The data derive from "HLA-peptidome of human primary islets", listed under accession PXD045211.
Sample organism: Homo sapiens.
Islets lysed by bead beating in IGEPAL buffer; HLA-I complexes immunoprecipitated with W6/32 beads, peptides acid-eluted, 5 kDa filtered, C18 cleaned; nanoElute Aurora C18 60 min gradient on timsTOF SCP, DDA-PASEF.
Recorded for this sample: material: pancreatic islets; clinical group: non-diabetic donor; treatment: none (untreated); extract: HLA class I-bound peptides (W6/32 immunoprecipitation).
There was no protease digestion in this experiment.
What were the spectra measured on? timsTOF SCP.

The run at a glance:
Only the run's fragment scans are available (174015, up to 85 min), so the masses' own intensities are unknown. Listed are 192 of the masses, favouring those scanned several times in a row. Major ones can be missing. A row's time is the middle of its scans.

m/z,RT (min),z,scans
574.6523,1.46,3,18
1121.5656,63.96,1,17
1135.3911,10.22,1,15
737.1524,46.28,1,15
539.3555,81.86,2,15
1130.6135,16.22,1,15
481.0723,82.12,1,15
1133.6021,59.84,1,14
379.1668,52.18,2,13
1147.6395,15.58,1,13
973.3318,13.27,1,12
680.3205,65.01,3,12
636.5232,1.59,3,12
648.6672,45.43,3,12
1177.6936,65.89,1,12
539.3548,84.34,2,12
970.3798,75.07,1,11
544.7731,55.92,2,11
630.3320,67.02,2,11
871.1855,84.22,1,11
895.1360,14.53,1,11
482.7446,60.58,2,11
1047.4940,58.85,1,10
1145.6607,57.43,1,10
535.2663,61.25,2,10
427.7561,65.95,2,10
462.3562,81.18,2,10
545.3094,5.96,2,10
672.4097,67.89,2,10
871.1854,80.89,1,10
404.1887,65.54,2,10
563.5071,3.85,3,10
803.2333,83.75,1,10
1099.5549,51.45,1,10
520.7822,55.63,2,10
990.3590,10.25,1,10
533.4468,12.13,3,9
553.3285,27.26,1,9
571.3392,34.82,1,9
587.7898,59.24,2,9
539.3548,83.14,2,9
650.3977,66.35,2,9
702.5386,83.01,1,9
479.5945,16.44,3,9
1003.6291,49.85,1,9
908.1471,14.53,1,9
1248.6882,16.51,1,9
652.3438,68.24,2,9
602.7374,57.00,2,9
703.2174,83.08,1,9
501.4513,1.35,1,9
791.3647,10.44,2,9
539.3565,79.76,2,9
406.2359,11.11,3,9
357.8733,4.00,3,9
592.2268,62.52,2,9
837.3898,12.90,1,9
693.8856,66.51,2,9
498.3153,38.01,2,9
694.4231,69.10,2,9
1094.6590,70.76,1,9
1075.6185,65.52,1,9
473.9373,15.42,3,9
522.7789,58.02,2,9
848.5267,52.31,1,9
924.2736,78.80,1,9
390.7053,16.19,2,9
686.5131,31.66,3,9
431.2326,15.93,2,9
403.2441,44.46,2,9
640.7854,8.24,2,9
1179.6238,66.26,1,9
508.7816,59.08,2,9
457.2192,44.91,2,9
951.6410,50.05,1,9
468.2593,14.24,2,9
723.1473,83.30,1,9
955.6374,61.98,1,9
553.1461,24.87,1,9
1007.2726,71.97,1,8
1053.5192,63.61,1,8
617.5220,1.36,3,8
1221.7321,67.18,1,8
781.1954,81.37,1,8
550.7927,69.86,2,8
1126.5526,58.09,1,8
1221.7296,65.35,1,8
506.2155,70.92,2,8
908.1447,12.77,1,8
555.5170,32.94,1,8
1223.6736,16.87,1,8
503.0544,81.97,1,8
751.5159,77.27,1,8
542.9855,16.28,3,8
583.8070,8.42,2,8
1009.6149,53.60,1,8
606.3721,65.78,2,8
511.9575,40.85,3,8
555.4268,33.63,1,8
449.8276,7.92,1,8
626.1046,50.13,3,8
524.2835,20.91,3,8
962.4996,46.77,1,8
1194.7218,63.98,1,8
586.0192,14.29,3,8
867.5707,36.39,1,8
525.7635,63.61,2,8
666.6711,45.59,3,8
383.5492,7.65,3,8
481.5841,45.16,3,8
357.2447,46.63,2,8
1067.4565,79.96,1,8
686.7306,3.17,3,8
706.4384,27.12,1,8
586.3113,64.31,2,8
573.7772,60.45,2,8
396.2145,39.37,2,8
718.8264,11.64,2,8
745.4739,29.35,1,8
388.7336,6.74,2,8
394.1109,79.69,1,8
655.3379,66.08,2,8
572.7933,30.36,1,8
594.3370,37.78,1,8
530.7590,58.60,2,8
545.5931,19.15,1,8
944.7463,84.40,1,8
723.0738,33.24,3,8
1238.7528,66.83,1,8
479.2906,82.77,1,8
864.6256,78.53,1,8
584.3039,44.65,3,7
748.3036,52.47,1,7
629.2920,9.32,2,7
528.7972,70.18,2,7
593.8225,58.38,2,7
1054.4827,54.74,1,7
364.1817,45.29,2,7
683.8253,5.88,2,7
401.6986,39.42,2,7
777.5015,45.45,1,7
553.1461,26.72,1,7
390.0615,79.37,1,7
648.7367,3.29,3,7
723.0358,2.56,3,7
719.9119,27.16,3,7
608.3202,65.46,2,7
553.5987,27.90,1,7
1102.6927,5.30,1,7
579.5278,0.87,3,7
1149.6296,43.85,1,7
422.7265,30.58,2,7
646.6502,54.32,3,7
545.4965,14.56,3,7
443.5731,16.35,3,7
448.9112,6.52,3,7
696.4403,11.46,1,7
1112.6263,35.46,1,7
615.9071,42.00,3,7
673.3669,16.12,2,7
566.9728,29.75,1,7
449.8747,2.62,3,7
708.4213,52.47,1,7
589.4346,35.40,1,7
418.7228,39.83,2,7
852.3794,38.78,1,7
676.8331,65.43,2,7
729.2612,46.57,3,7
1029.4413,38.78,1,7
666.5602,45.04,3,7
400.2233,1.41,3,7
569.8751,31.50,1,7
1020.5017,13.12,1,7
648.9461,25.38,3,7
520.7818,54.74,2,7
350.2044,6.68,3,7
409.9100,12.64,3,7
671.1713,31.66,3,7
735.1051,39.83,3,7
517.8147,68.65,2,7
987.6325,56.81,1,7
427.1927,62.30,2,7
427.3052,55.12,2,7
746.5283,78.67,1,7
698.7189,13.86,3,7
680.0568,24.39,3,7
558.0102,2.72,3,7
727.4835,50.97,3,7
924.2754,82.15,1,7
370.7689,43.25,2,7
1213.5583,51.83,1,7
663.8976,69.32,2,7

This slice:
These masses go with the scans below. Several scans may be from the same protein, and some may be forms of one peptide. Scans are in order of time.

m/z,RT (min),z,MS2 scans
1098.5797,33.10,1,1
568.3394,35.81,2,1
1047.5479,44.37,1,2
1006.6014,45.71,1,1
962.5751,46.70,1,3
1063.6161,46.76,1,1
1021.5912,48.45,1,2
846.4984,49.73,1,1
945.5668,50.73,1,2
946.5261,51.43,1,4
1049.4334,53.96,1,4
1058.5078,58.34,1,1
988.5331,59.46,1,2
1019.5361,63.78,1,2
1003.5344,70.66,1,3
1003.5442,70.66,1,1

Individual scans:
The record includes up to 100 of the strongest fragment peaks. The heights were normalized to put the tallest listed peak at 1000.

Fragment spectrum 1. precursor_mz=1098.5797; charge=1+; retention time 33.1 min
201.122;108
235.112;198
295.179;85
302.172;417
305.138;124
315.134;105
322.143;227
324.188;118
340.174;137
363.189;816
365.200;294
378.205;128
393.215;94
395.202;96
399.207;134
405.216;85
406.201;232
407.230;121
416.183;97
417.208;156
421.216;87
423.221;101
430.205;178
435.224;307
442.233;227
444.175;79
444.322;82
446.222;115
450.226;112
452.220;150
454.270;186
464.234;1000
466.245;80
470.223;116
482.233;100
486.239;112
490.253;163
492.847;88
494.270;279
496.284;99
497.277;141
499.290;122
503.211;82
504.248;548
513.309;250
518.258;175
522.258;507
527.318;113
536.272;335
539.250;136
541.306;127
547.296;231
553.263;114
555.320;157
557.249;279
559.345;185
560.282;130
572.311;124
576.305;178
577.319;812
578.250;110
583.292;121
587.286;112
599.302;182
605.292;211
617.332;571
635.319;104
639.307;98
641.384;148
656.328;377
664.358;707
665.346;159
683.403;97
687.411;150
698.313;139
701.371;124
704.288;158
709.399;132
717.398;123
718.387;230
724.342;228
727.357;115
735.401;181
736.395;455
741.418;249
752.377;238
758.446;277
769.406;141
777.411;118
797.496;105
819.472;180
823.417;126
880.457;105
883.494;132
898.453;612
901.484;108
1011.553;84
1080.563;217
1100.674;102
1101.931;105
Fragment matches: y4 at 464.234, y3 at 363.189, y5 at 577.319, y6 at 664.358, y8 at 898.453, b6-H2O at 617.332, b5-H2O at 504.248, b5 at 522.258, b7 at 736.395, int(SLT) at 302.172, b4 at 435.224, b7-H2O at 718.387, int(YAS) at 322.143, prec-H2O at 1080.563, y7 at 735.401, y5-NH3 at 560.282, b8 at 823.417, y7-H2O at 717.398, a4 at 407.230, y4-H2O at 446.222, b2 at 201.122, y8-H2O at 880.457, y9 at 1011.553
Sequence: SLYASLTSEK (near certain)
Protein: Microtubule-associated protein 1B (MAP1B, P46821)

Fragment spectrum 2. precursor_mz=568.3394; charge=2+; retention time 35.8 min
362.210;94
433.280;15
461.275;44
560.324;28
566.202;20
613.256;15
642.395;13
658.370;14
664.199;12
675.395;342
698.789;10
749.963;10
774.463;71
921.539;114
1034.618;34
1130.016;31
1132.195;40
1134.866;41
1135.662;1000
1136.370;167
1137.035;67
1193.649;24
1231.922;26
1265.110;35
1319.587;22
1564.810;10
Fragment matches: prec at 1135.662, y5 at 675.395, y7 at 921.539, b3 at 362.210, y6 at 774.463, b4 at 461.275, y8 at 1034.618, y4-H2O at 560.324, a4 at 433.280, y5-NH3 at 658.370
Sequence: TLFVPFRQK (near certain)
Protein: Pannexin-1 (PANX1, Q96RD7)

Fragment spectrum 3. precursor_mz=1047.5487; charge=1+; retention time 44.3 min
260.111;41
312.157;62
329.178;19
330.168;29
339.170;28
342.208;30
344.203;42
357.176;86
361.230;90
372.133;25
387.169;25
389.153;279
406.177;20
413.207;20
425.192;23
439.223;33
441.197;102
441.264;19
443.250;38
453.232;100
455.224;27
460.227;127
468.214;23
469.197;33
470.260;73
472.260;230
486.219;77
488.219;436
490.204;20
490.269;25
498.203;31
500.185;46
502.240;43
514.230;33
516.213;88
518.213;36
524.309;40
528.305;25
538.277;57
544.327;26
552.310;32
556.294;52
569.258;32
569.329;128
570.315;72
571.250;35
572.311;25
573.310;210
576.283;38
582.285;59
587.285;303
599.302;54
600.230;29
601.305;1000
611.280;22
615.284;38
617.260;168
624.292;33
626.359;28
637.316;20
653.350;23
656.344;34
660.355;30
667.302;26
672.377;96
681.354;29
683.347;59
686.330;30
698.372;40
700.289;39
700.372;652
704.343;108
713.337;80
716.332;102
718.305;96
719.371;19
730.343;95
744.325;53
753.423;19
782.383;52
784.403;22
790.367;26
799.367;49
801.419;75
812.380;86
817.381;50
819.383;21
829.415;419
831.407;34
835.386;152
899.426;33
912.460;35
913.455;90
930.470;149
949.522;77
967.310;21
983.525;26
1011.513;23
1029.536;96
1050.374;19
Fragment matches: b5 at 601.305, b6 at 700.372, int(VMQE) at 488.219, b7 at 829.415, int(MQE) at 389.153, b4 at 472.260, a5 at 573.310, y7 at 835.386, b8 at 930.470, y6 at 704.343, a6 at 672.377, prec-H2O at 1029.536, b8-NH3 at 913.455, int(QEV) at 357.176, b7-NH3 at 812.380, int(QEVE) at 486.219, a7 at 801.419, b6-NH3 at 683.347, y7-H2O at 817.381, b3 at 344.203, y5 at 576.283, b8-H2O at 912.460, y6-H2O at 686.330, y3-H2O at 330.168, int(QEV-H2O) at 339.170, b4-NH3 at 455.224
Sequence: IVMQEVETV (near certain)
Protein: Cytoplasmic dynein 1 heavy chain 1 (DYNC1H1, Q14204)

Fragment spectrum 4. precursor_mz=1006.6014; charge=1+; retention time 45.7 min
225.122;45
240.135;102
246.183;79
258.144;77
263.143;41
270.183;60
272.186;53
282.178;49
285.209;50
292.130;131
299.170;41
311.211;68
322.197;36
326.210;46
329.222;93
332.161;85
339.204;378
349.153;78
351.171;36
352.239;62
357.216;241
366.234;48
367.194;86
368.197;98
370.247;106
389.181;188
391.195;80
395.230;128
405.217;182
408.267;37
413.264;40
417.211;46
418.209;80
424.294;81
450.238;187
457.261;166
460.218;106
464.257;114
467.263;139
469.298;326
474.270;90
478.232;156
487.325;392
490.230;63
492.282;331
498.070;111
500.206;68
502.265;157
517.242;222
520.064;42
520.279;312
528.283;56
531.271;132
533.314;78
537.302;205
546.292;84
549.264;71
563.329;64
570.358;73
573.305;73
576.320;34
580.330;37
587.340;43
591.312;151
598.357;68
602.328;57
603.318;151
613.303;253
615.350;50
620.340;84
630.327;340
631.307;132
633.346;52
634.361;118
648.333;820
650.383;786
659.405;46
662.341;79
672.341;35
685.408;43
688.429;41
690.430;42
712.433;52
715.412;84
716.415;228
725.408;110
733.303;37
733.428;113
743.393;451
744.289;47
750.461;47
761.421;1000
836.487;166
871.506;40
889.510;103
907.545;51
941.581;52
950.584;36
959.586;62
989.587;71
Fragment matches: b7 at 761.421, b6 at 648.333, y5 at 650.383, b7-H2O at 743.393, y4 at 487.325, b4-H2O at 339.204, b6-H2O at 630.327, a5 at 492.282, b5 at 520.279, b4 at 357.216, int(YQI) at 405.217, y7 at 836.487, b5-H2O at 502.265, int(SVYQ) at 478.232, b6-NH3 at 631.307, int(YQ) at 292.130, a7 at 733.428, int(QIK) at 370.247, b8 at 889.510, a4 at 329.222, a6 at 620.340, int(VYQ) at 391.195, y2 at 246.183, int(YQIK) at 533.314, b3 at 258.144, prec-NH3 at 989.587, y5-NH3 at 633.346, int(VY) at 263.143, b8-H2O at 871.506
Sequence: GLSVYQIKV (near certain)
Protein: Cytoplasmic dynein 1 heavy chain 1 (DYNC1H1, Q14204)

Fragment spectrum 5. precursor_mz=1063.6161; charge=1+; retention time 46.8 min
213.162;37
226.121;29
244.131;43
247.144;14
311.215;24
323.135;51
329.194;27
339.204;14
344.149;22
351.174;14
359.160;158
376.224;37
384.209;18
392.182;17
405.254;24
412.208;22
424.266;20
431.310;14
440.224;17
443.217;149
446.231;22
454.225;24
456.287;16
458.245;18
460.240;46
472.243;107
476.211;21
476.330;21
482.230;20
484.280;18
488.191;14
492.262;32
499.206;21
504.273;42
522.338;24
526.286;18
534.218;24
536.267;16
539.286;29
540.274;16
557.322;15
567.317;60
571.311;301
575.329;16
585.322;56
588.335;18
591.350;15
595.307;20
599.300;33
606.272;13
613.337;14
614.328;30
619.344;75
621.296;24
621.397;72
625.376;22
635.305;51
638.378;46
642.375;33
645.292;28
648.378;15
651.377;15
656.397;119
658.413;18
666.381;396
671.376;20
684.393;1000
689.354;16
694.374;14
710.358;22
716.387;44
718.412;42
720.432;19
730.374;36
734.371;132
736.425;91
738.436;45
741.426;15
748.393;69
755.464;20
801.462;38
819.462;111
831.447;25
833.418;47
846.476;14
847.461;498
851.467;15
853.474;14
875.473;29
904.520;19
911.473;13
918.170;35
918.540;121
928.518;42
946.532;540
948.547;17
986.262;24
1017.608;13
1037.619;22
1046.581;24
Fragment matches: b6 at 684.393, b8 at 946.532, b7 at 847.461, b6-H2O at 666.381, b5 at 571.311, int(DDK) at 359.160, b4 at 443.217, a8 at 918.540, a6 at 656.397, a7 at 819.462, int(LDDK) at 472.243, y6 at 736.425, y5 at 621.397, int(DK) at 244.131, b8-H2O at 928.518, y6-H2O at 718.412, b2 at 213.162, int(LYV) at 376.224, int(KLY) at 405.254, prec-NH3 at 1046.581, int(LDD) at 344.149, y7 at 851.467
Sequence: VLDDKLYVV (near certain)
Protein: Kelch-like protein 5 (KLHL5, Q96PQ7)

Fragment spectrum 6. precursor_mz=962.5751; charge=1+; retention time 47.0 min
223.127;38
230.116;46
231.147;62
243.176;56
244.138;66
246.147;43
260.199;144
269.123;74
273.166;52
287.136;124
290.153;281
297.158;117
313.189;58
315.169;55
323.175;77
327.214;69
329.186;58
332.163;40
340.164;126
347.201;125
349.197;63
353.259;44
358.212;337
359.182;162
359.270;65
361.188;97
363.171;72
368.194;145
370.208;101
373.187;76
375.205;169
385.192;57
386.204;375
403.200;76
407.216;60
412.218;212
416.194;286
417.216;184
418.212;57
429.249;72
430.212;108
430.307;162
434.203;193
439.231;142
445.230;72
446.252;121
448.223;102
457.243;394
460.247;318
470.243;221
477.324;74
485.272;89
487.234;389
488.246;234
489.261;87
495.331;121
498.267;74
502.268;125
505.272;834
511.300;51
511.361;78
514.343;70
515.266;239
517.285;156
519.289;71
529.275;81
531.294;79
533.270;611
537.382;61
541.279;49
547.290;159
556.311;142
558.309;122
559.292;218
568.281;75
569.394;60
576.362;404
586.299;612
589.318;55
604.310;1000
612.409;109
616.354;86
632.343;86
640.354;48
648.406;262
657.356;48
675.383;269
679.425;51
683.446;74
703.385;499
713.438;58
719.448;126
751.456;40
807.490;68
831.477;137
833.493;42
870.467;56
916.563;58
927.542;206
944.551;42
Fragment matches: b7 at 604.310, b7-H2O at 586.299, b6 at 533.270, b8 at 703.385, b5 at 386.204, a5 at 358.212, int(AAF) at 290.153, a8 at 675.383, y6 at 648.406, b6-H2O at 515.266, y4 at 430.307, b5-H2O at 368.194, y2 at 260.199, b9 at 831.477, y7 at 719.448, int(AAFA) at 361.188, b3 at 244.138, y3 at 359.270, int(VSAA) at 329.186, b4 at 315.169, int(SAA) at 230.116, prec-H2O at 944.551
Sequence: GVSAAFAVKL (near certain)
Protein: eIF5-mimic protein 2 (BZW1, Q7L1Q6)

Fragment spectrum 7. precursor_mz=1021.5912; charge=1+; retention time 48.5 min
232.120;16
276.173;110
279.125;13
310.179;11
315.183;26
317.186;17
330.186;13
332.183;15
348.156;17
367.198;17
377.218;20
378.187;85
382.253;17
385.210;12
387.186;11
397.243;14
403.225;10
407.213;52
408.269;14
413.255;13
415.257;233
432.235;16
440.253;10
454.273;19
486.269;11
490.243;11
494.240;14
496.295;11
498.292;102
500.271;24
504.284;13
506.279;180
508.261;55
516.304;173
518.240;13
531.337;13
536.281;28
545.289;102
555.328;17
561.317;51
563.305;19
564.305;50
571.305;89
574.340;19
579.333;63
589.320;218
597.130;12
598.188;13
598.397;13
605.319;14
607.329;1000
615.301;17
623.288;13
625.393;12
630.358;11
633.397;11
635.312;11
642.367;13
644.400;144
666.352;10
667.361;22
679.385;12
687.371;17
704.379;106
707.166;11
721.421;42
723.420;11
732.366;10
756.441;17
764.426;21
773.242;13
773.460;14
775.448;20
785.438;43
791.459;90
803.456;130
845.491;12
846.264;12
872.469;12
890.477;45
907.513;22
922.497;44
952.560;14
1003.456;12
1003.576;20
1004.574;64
Fragment matches: b5 at 607.329, y4 at 415.257, b5-H2O at 589.320, b4 at 506.279, y5 at 516.304, y6 at 644.400, b7 at 803.456, int(FK) at 276.173, b6 at 704.379, y5-H2O at 498.292, y7 at 791.459, b3 at 378.187, prec-NH3 at 1004.574, a5 at 579.333, int(MFKT) at 508.261, int(MFK) at 407.213, b8 at 890.477, y8 at 922.497, b7-H2O at 785.438, prec-H2O at 1003.576, int(FKT) at 377.218, a7 at 775.448, b6-NH3 at 687.371, y7-H2O at 773.460, y4-H2O at 397.243, b8-H2O at 872.469, int(TPVS) at 385.210
Sequence: VMFKTPVSI (near certain)
Protein: Cytoplasmic dynein 1 heavy chain 1 (DYNC1H1, Q14204)

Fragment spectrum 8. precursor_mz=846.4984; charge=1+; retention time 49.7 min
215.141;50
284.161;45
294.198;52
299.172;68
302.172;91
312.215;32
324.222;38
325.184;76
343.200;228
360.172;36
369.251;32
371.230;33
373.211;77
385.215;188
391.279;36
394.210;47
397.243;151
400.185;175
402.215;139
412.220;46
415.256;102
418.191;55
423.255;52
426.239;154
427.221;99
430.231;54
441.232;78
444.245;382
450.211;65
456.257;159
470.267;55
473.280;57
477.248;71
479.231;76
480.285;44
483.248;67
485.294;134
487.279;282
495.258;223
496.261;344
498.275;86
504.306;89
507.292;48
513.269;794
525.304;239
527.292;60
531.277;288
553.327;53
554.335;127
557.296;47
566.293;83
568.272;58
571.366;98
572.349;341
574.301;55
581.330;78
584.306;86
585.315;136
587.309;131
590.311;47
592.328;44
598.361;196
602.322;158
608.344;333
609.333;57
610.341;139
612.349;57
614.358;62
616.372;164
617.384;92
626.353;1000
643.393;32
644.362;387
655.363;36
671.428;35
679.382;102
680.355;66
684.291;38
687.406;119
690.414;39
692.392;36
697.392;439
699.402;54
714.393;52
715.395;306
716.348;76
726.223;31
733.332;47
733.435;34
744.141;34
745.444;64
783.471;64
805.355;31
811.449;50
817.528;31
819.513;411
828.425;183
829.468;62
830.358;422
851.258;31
Fragment matches: b6-H2O at 626.353, b5-H2O at 513.269, b7-H2O at 697.392, b6 at 644.362, b4 at 444.245, b7 at 715.395, b5 at 531.277, b3 at 343.200, a6 at 616.372, b4-H2O at 426.239, a7 at 687.406, int(ITSI) at 415.256, b4-NH3 at 427.221, y6 at 617.384, int(ITS) at 302.172, y5 at 504.306, int(TSIA) at 373.211, y7 at 745.444, prec-NH3 at 829.468, int(QITS) at 430.231, int(ITS-H2O) at 284.161
Sequence: TQITSIAI (near certain)
Protein: Cytoplasmic dynein 1 heavy chain 1 (DYNC1H1, Q14204)

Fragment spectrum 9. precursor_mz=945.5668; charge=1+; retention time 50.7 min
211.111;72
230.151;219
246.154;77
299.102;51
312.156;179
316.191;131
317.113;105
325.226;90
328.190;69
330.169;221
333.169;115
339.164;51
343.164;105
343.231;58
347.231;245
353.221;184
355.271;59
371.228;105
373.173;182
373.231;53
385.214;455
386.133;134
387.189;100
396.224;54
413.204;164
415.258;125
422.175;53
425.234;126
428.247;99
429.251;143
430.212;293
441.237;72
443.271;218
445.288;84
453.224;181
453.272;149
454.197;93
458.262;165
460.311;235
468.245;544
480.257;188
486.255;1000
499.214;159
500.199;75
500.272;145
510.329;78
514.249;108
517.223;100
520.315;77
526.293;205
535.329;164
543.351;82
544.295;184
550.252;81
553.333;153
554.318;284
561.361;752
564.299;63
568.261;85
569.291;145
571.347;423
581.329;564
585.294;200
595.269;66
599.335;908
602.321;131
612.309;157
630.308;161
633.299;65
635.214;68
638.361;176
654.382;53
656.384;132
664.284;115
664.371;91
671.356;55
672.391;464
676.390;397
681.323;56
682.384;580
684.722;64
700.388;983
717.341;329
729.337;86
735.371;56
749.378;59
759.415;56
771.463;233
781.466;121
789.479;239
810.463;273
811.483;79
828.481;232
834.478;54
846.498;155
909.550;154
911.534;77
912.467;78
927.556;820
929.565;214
Fragment matches: b5 at 486.255, b7 at 700.388, b6 at 599.335, prec-H2O at 927.556, y5 at 561.361, b7-H2O at 682.384, b6-H2O at 581.329, b5-H2O at 468.245, a7 at 672.391, b4 at 385.214, a6 at 571.347, y6 at 676.390, b8-H2O at 810.463, y3 at 347.231, y7 at 789.479, y4 at 460.311, y7-H2O at 771.463, b8 at 828.481, int(LDT) at 330.169, int(TK) at 230.151, int(LDT-H2O) at 312.156, a5 at 458.262, int(TLT) at 316.191, int(LTK-H2O) at 325.226, y5-H2O at 543.351, int(VLD) at 328.190, int(LTK) at 343.231
Sequence: GVLDTLTKV (near certain)
Protein: c-Myc-binding protein (MYCBP, Q99417)

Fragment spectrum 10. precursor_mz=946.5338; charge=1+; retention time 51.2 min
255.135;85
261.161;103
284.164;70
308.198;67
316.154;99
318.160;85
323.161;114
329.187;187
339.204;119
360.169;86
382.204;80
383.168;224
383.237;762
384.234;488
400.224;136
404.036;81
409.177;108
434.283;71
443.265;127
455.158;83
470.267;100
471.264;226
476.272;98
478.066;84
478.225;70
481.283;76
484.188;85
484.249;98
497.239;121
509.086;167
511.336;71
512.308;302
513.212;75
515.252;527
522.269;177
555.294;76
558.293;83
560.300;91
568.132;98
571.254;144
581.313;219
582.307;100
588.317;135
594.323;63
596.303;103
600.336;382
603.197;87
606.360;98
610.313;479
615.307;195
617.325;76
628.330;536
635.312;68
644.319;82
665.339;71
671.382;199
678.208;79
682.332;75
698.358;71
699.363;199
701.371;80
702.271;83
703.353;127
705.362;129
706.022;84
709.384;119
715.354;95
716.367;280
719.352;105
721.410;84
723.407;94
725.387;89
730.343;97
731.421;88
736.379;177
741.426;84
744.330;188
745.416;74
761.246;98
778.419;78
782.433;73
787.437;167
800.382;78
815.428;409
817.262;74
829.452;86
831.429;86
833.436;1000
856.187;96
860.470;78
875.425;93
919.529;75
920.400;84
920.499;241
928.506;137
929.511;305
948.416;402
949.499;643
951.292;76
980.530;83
Fragment matches: y8 at 833.436, b8 at 815.428, prec-NH3 at 929.511, b7 at 716.367, b4 at 471.264, b6 at 615.307, y7 at 736.379, a8 at 787.437, prec-H2O at 928.506, a4 at 443.265, y5 at 476.272, b5 at 558.293, b7-H2O at 698.358, b3 at 308.198
Sequence: LPPYSGTVL (very likely)
Protein: Ubiquitin carboxyl-terminal hydrolase 10 (USP10, Q14694)

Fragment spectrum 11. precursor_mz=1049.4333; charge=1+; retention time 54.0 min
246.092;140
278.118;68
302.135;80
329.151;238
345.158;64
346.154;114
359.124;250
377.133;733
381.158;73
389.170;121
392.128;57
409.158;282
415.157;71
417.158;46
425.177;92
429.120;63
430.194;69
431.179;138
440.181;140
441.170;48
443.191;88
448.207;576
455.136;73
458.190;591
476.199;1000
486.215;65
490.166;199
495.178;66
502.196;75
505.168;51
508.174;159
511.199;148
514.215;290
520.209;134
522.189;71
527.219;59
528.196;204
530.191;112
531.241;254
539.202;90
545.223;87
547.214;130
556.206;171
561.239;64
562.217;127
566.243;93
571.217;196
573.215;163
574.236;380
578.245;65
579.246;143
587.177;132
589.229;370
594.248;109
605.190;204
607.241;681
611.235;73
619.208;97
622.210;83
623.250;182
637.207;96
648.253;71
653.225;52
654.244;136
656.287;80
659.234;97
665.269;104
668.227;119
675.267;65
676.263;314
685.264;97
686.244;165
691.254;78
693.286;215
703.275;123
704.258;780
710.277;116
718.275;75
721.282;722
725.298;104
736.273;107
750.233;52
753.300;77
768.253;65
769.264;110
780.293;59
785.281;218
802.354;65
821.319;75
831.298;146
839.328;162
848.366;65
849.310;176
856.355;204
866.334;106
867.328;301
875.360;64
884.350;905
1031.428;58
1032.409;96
Fragment matches: b5 at 476.199, b8 at 884.350, b7-NH3 at 704.258, b4 at 377.133, b7 at 721.282, b6 at 607.241, b5-H2O at 458.190, a5 at 448.207, y4 at 574.236, b6-H2O at 589.229, b8-NH3 at 867.328, int(MNY) at 409.158, b4-H2O at 359.124, y2 at 329.151, a7 at 693.286, a8 at 856.355, a6 at 579.246, int(MN) at 246.092, b7-H2O at 703.275, int(SSDV) at 389.170, b8-H2O at 866.334, prec-NH3 at 1032.409, y3-H2O at 425.177, y3 at 443.191, int(SDV) at 302.135, y5-NH3 at 656.287, int(NY) at 278.118, int(VMN) at 345.158, y7 at 875.360, prec-H2O at 1031.428
Sequence: SSSDVMNYF (near certain)
Protein: Regenerating islet-derived protein 3-alpha (REG3A, Q06141)

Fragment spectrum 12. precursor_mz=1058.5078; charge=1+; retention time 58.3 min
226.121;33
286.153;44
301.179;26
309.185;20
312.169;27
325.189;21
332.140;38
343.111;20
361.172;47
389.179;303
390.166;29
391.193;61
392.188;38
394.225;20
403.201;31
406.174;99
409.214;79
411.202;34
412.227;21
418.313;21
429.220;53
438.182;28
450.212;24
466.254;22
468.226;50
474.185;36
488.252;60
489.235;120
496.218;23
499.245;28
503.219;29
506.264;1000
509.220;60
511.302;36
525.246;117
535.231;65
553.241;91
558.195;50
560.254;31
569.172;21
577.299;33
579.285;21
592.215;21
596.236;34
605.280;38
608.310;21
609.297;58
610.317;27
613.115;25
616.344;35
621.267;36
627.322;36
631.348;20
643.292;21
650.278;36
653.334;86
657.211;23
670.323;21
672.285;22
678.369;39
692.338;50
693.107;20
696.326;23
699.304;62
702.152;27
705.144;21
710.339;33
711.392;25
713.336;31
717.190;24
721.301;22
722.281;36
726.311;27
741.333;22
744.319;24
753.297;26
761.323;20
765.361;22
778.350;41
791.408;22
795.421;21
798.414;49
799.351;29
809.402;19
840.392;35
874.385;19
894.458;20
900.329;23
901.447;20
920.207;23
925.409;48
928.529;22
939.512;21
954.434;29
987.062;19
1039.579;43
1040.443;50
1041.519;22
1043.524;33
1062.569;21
Fragment matches: y4 at 506.264, int(PQY) at 389.179, y4-NH3 at 489.235, a5 at 525.246, b4 at 406.174, b5 at 553.241, y5 at 653.334, y3 at 409.214, b5-H2O at 535.231, y3-H2O at 391.193, y4-H2O at 488.252, b7 at 778.350, b6 at 650.278, y7-NH3 at 840.392, y6 at 710.339, b7-NH3 at 761.323
Sequence: NSFGFPQYV (near certain)
Protein: Origin recognition complex subunit 4 (ORC4, O43929)

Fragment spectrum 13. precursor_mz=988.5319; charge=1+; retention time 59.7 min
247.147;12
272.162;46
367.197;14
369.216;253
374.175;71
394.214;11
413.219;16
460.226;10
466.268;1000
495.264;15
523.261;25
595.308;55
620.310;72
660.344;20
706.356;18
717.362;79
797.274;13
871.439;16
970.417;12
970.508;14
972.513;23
Fragment matches: y5 at 466.268, y4 at 369.216, b6 at 717.362, b5 at 620.310, int(FEP) at 374.175, y6 at 595.308, y3 at 272.162, b4 at 523.261, b8 at 871.439, a4 at 495.264, prec-H2O at 970.508, b2 at 247.147, b3 at 394.214
Sequence: FVFEPPPGV (near certain)
Protein: Cytoplasmic dynein 1 heavy chain 1 (DYNC1H1, Q14204)

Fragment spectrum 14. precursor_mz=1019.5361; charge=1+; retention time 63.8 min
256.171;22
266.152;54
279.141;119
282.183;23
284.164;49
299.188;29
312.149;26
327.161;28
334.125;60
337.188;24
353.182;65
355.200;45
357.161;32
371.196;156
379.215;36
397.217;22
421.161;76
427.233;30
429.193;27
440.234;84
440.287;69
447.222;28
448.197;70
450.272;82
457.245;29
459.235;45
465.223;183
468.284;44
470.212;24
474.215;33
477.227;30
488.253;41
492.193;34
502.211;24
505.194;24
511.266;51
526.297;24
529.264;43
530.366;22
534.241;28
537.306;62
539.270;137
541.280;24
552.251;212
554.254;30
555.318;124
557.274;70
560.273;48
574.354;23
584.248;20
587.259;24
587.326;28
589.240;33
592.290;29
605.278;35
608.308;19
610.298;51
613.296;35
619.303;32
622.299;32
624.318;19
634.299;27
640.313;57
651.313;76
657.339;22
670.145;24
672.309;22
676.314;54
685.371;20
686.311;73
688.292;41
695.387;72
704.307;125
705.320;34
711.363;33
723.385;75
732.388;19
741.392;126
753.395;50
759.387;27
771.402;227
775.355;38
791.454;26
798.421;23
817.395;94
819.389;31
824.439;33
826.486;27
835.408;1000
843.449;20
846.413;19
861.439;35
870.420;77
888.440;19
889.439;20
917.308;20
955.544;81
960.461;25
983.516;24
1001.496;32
Fragment matches: y7 at 835.408, y7-CH4SO at 771.402, y4 at 552.251, y3 at 465.223, int(PSVS) at 371.196, b7 at 741.392, int(PSVSWM[Oxidation]) at 704.307, b6 at 555.318, y2 at 279.141, y7-H2O at 817.395, b5-H2O at 450.272, prec-CH4SO at 955.544, b8-H2O at 870.420, y5 at 651.313, int(SWM[Oxidation]) at 421.161, b7-H2O at 723.385, int(PSVSW) at 557.274, a5 at 440.287, b6-H2O at 537.306, int(WM[Oxidation]) at 334.125, int(PSV-H2O) at 266.152, int(PSV) at 284.164, b5 at 468.284, y4-CH4SO at 488.253, int(PSVSWM[Oxidation]) 13C at 705.320, b8-CH4SO at 824.439, prec-H2O at 1001.496, y5-CH4SO at 587.326, y4-H2O at 534.241, b3 at 282.183, b8 13C at 889.439, b8 at 888.440
Sequence: ALPSVSWM[Oxidation]L (near certain)
Protein: Regenerating islet-derived protein 3-alpha (REG3A, Q06141) (or a close relative)

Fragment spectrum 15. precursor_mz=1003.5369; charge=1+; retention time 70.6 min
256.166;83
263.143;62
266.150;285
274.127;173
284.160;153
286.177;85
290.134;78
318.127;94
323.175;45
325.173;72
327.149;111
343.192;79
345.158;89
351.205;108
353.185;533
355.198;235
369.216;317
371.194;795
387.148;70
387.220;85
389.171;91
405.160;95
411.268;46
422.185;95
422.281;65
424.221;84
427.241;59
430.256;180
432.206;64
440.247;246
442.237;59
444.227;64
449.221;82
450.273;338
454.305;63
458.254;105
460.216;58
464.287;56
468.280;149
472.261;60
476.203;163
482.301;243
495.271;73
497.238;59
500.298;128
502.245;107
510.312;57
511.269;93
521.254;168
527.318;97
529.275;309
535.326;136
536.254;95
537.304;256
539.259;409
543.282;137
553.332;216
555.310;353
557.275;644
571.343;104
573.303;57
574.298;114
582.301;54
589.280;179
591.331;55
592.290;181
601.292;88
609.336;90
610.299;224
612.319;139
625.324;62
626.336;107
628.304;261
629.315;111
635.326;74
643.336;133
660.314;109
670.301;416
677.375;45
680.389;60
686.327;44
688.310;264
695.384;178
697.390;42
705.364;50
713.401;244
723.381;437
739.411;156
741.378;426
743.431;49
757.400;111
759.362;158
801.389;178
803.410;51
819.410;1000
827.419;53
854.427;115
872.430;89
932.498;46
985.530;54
Relative to scan 14, this peptide measures about 16.00 Da lighter. Recurring here: scan 14's b5, b6 and b7. Moved by the same mass: scan 14's b8 to 872.430, y2 to 263.143, y3 to 449.221, y4 to 536.254, y5 to 635.326.
Fragment matches: y7 at 819.410, int(PSVS) at 371.194, int(PSVSW) at 557.275, b7-H2O at 723.381, b7 at 741.378, b6 at 555.310, b5-H2O at 450.273, b4 at 369.216, int(PSV-H2O) at 266.150, int(PSVSWM) at 688.310, b6-H2O at 537.304, a7 at 713.401, y7-H2O at 801.389, int(PSV) at 284.160, b5 at 468.280, b8-H2O at 854.427, b4-H2O at 351.205, a6 at 527.318, int(SWM) at 405.160, y4 at 536.254, b8 at 872.430, y3 at 449.221, y5 at 635.326, int(SWM-H2O) at 387.148, y2 at 263.143, int(SVSW) at 460.216, prec-H2O at 985.530, y8 at 932.498
Sequence: ALPSVSWML (near certain)
Protein: Regenerating islet-derived protein 3-alpha (REG3A, Q06141) (or a close relative)

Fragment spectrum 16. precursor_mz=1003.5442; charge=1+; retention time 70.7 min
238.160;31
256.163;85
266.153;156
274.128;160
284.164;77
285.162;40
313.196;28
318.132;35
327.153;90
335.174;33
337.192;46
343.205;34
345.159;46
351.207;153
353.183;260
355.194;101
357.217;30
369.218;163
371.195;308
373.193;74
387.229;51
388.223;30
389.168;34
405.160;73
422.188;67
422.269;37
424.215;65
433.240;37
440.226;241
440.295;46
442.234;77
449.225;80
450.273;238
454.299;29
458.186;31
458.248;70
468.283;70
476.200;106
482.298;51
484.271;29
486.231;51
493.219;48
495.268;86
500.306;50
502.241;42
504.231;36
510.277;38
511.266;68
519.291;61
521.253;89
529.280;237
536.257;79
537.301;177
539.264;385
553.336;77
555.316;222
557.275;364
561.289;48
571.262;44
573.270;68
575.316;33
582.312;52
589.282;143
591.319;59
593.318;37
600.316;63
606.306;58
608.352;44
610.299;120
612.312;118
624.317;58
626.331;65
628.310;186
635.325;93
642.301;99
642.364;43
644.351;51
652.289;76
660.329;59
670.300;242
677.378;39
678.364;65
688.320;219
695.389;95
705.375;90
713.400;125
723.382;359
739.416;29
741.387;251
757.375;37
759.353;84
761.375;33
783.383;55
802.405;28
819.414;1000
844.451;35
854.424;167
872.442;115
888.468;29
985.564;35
Same precursor as scan 15 and at about the same time. The peaks in common include that scan's b5, b6, b7, b8, y3, y4, y5 and y7.
Fragment matches: y7 at 819.414, int(PSVSW) at 557.275, b7-H2O at 723.382, int(PSVS) at 371.195, b7 at 741.387, b5-H2O at 450.273, b6 at 555.316, int(PSVSWM) at 688.320, b6-H2O at 537.301, b8-H2O at 854.424, b4 at 369.218, int(PSV-H2O) at 266.153, b4-H2O at 351.207, a7 at 713.400, b8 at 872.442, y5 at 635.325, y3 at 449.225, y4 at 536.257, int(PSV) at 284.164, int(VSW) at 373.193, int(SWM) at 405.160, b5 at 468.283, a5 at 440.295, int(VSWM) at 504.231, a8 at 844.451
Sequence: ALPSVSWML (near certain)
Protein: Regenerating islet-derived protein 3-alpha (REG3A, Q06141) (or a close relative)

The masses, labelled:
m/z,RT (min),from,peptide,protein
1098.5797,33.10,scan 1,SLYASLTSEK,MAP1B
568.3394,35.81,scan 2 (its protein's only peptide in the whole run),TLFVPFRQK,PANX1 (rests on one peptide)
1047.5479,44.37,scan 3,IVMQEVETV,DYNC1H1
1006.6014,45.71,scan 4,GLSVYQIKV,DYNC1H1
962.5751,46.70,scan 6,GVSAAFAVKL,BZW1
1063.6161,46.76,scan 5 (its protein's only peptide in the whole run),VLDDKLYVV,KLHL5 (rests on one peptide)
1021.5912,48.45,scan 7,VMFKTPVSI,DYNC1H1
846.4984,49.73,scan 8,TQITSIAI,DYNC1H1
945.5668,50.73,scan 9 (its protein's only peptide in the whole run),GVLDTLTKV,MYCBP (rests on one peptide)
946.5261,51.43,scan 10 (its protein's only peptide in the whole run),LPPYSGTVL,USP10 (rests on one peptide)
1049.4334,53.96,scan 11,SSSDVMNYF,REG3A
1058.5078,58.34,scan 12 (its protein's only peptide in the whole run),NSFGFPQYV,ORC4 (rests on one peptide)
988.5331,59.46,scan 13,FVFEPPPGV,DYNC1H1
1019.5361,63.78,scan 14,ALPSVSWM[Oxidation]L,REG3A (or a close relative)
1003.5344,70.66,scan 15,ALPSVSWML,REG3A (or a close relative)
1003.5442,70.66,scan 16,ALPSVSWML,REG3A (or a close relative)

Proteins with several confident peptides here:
- Scans 3, 4, 7, 8 and 13: 5 peptides of Cytoplasmic dynein 1 heavy chain 1 (DYNC1H1, Q14204). These scans cover residues 1684-1692, 2955-2963, 3789-3797, 4064-4071 and 4145-4153 of its 4646 residues.
- Scans 11, 14, 15 and 16: 2 peptides of Regenerating islet-derived protein 3-alpha (REG3A, Q06141). These scans cover residues 6-14 and 123-131 of its 175 residues. 1 of the peptides could also come from a close relative.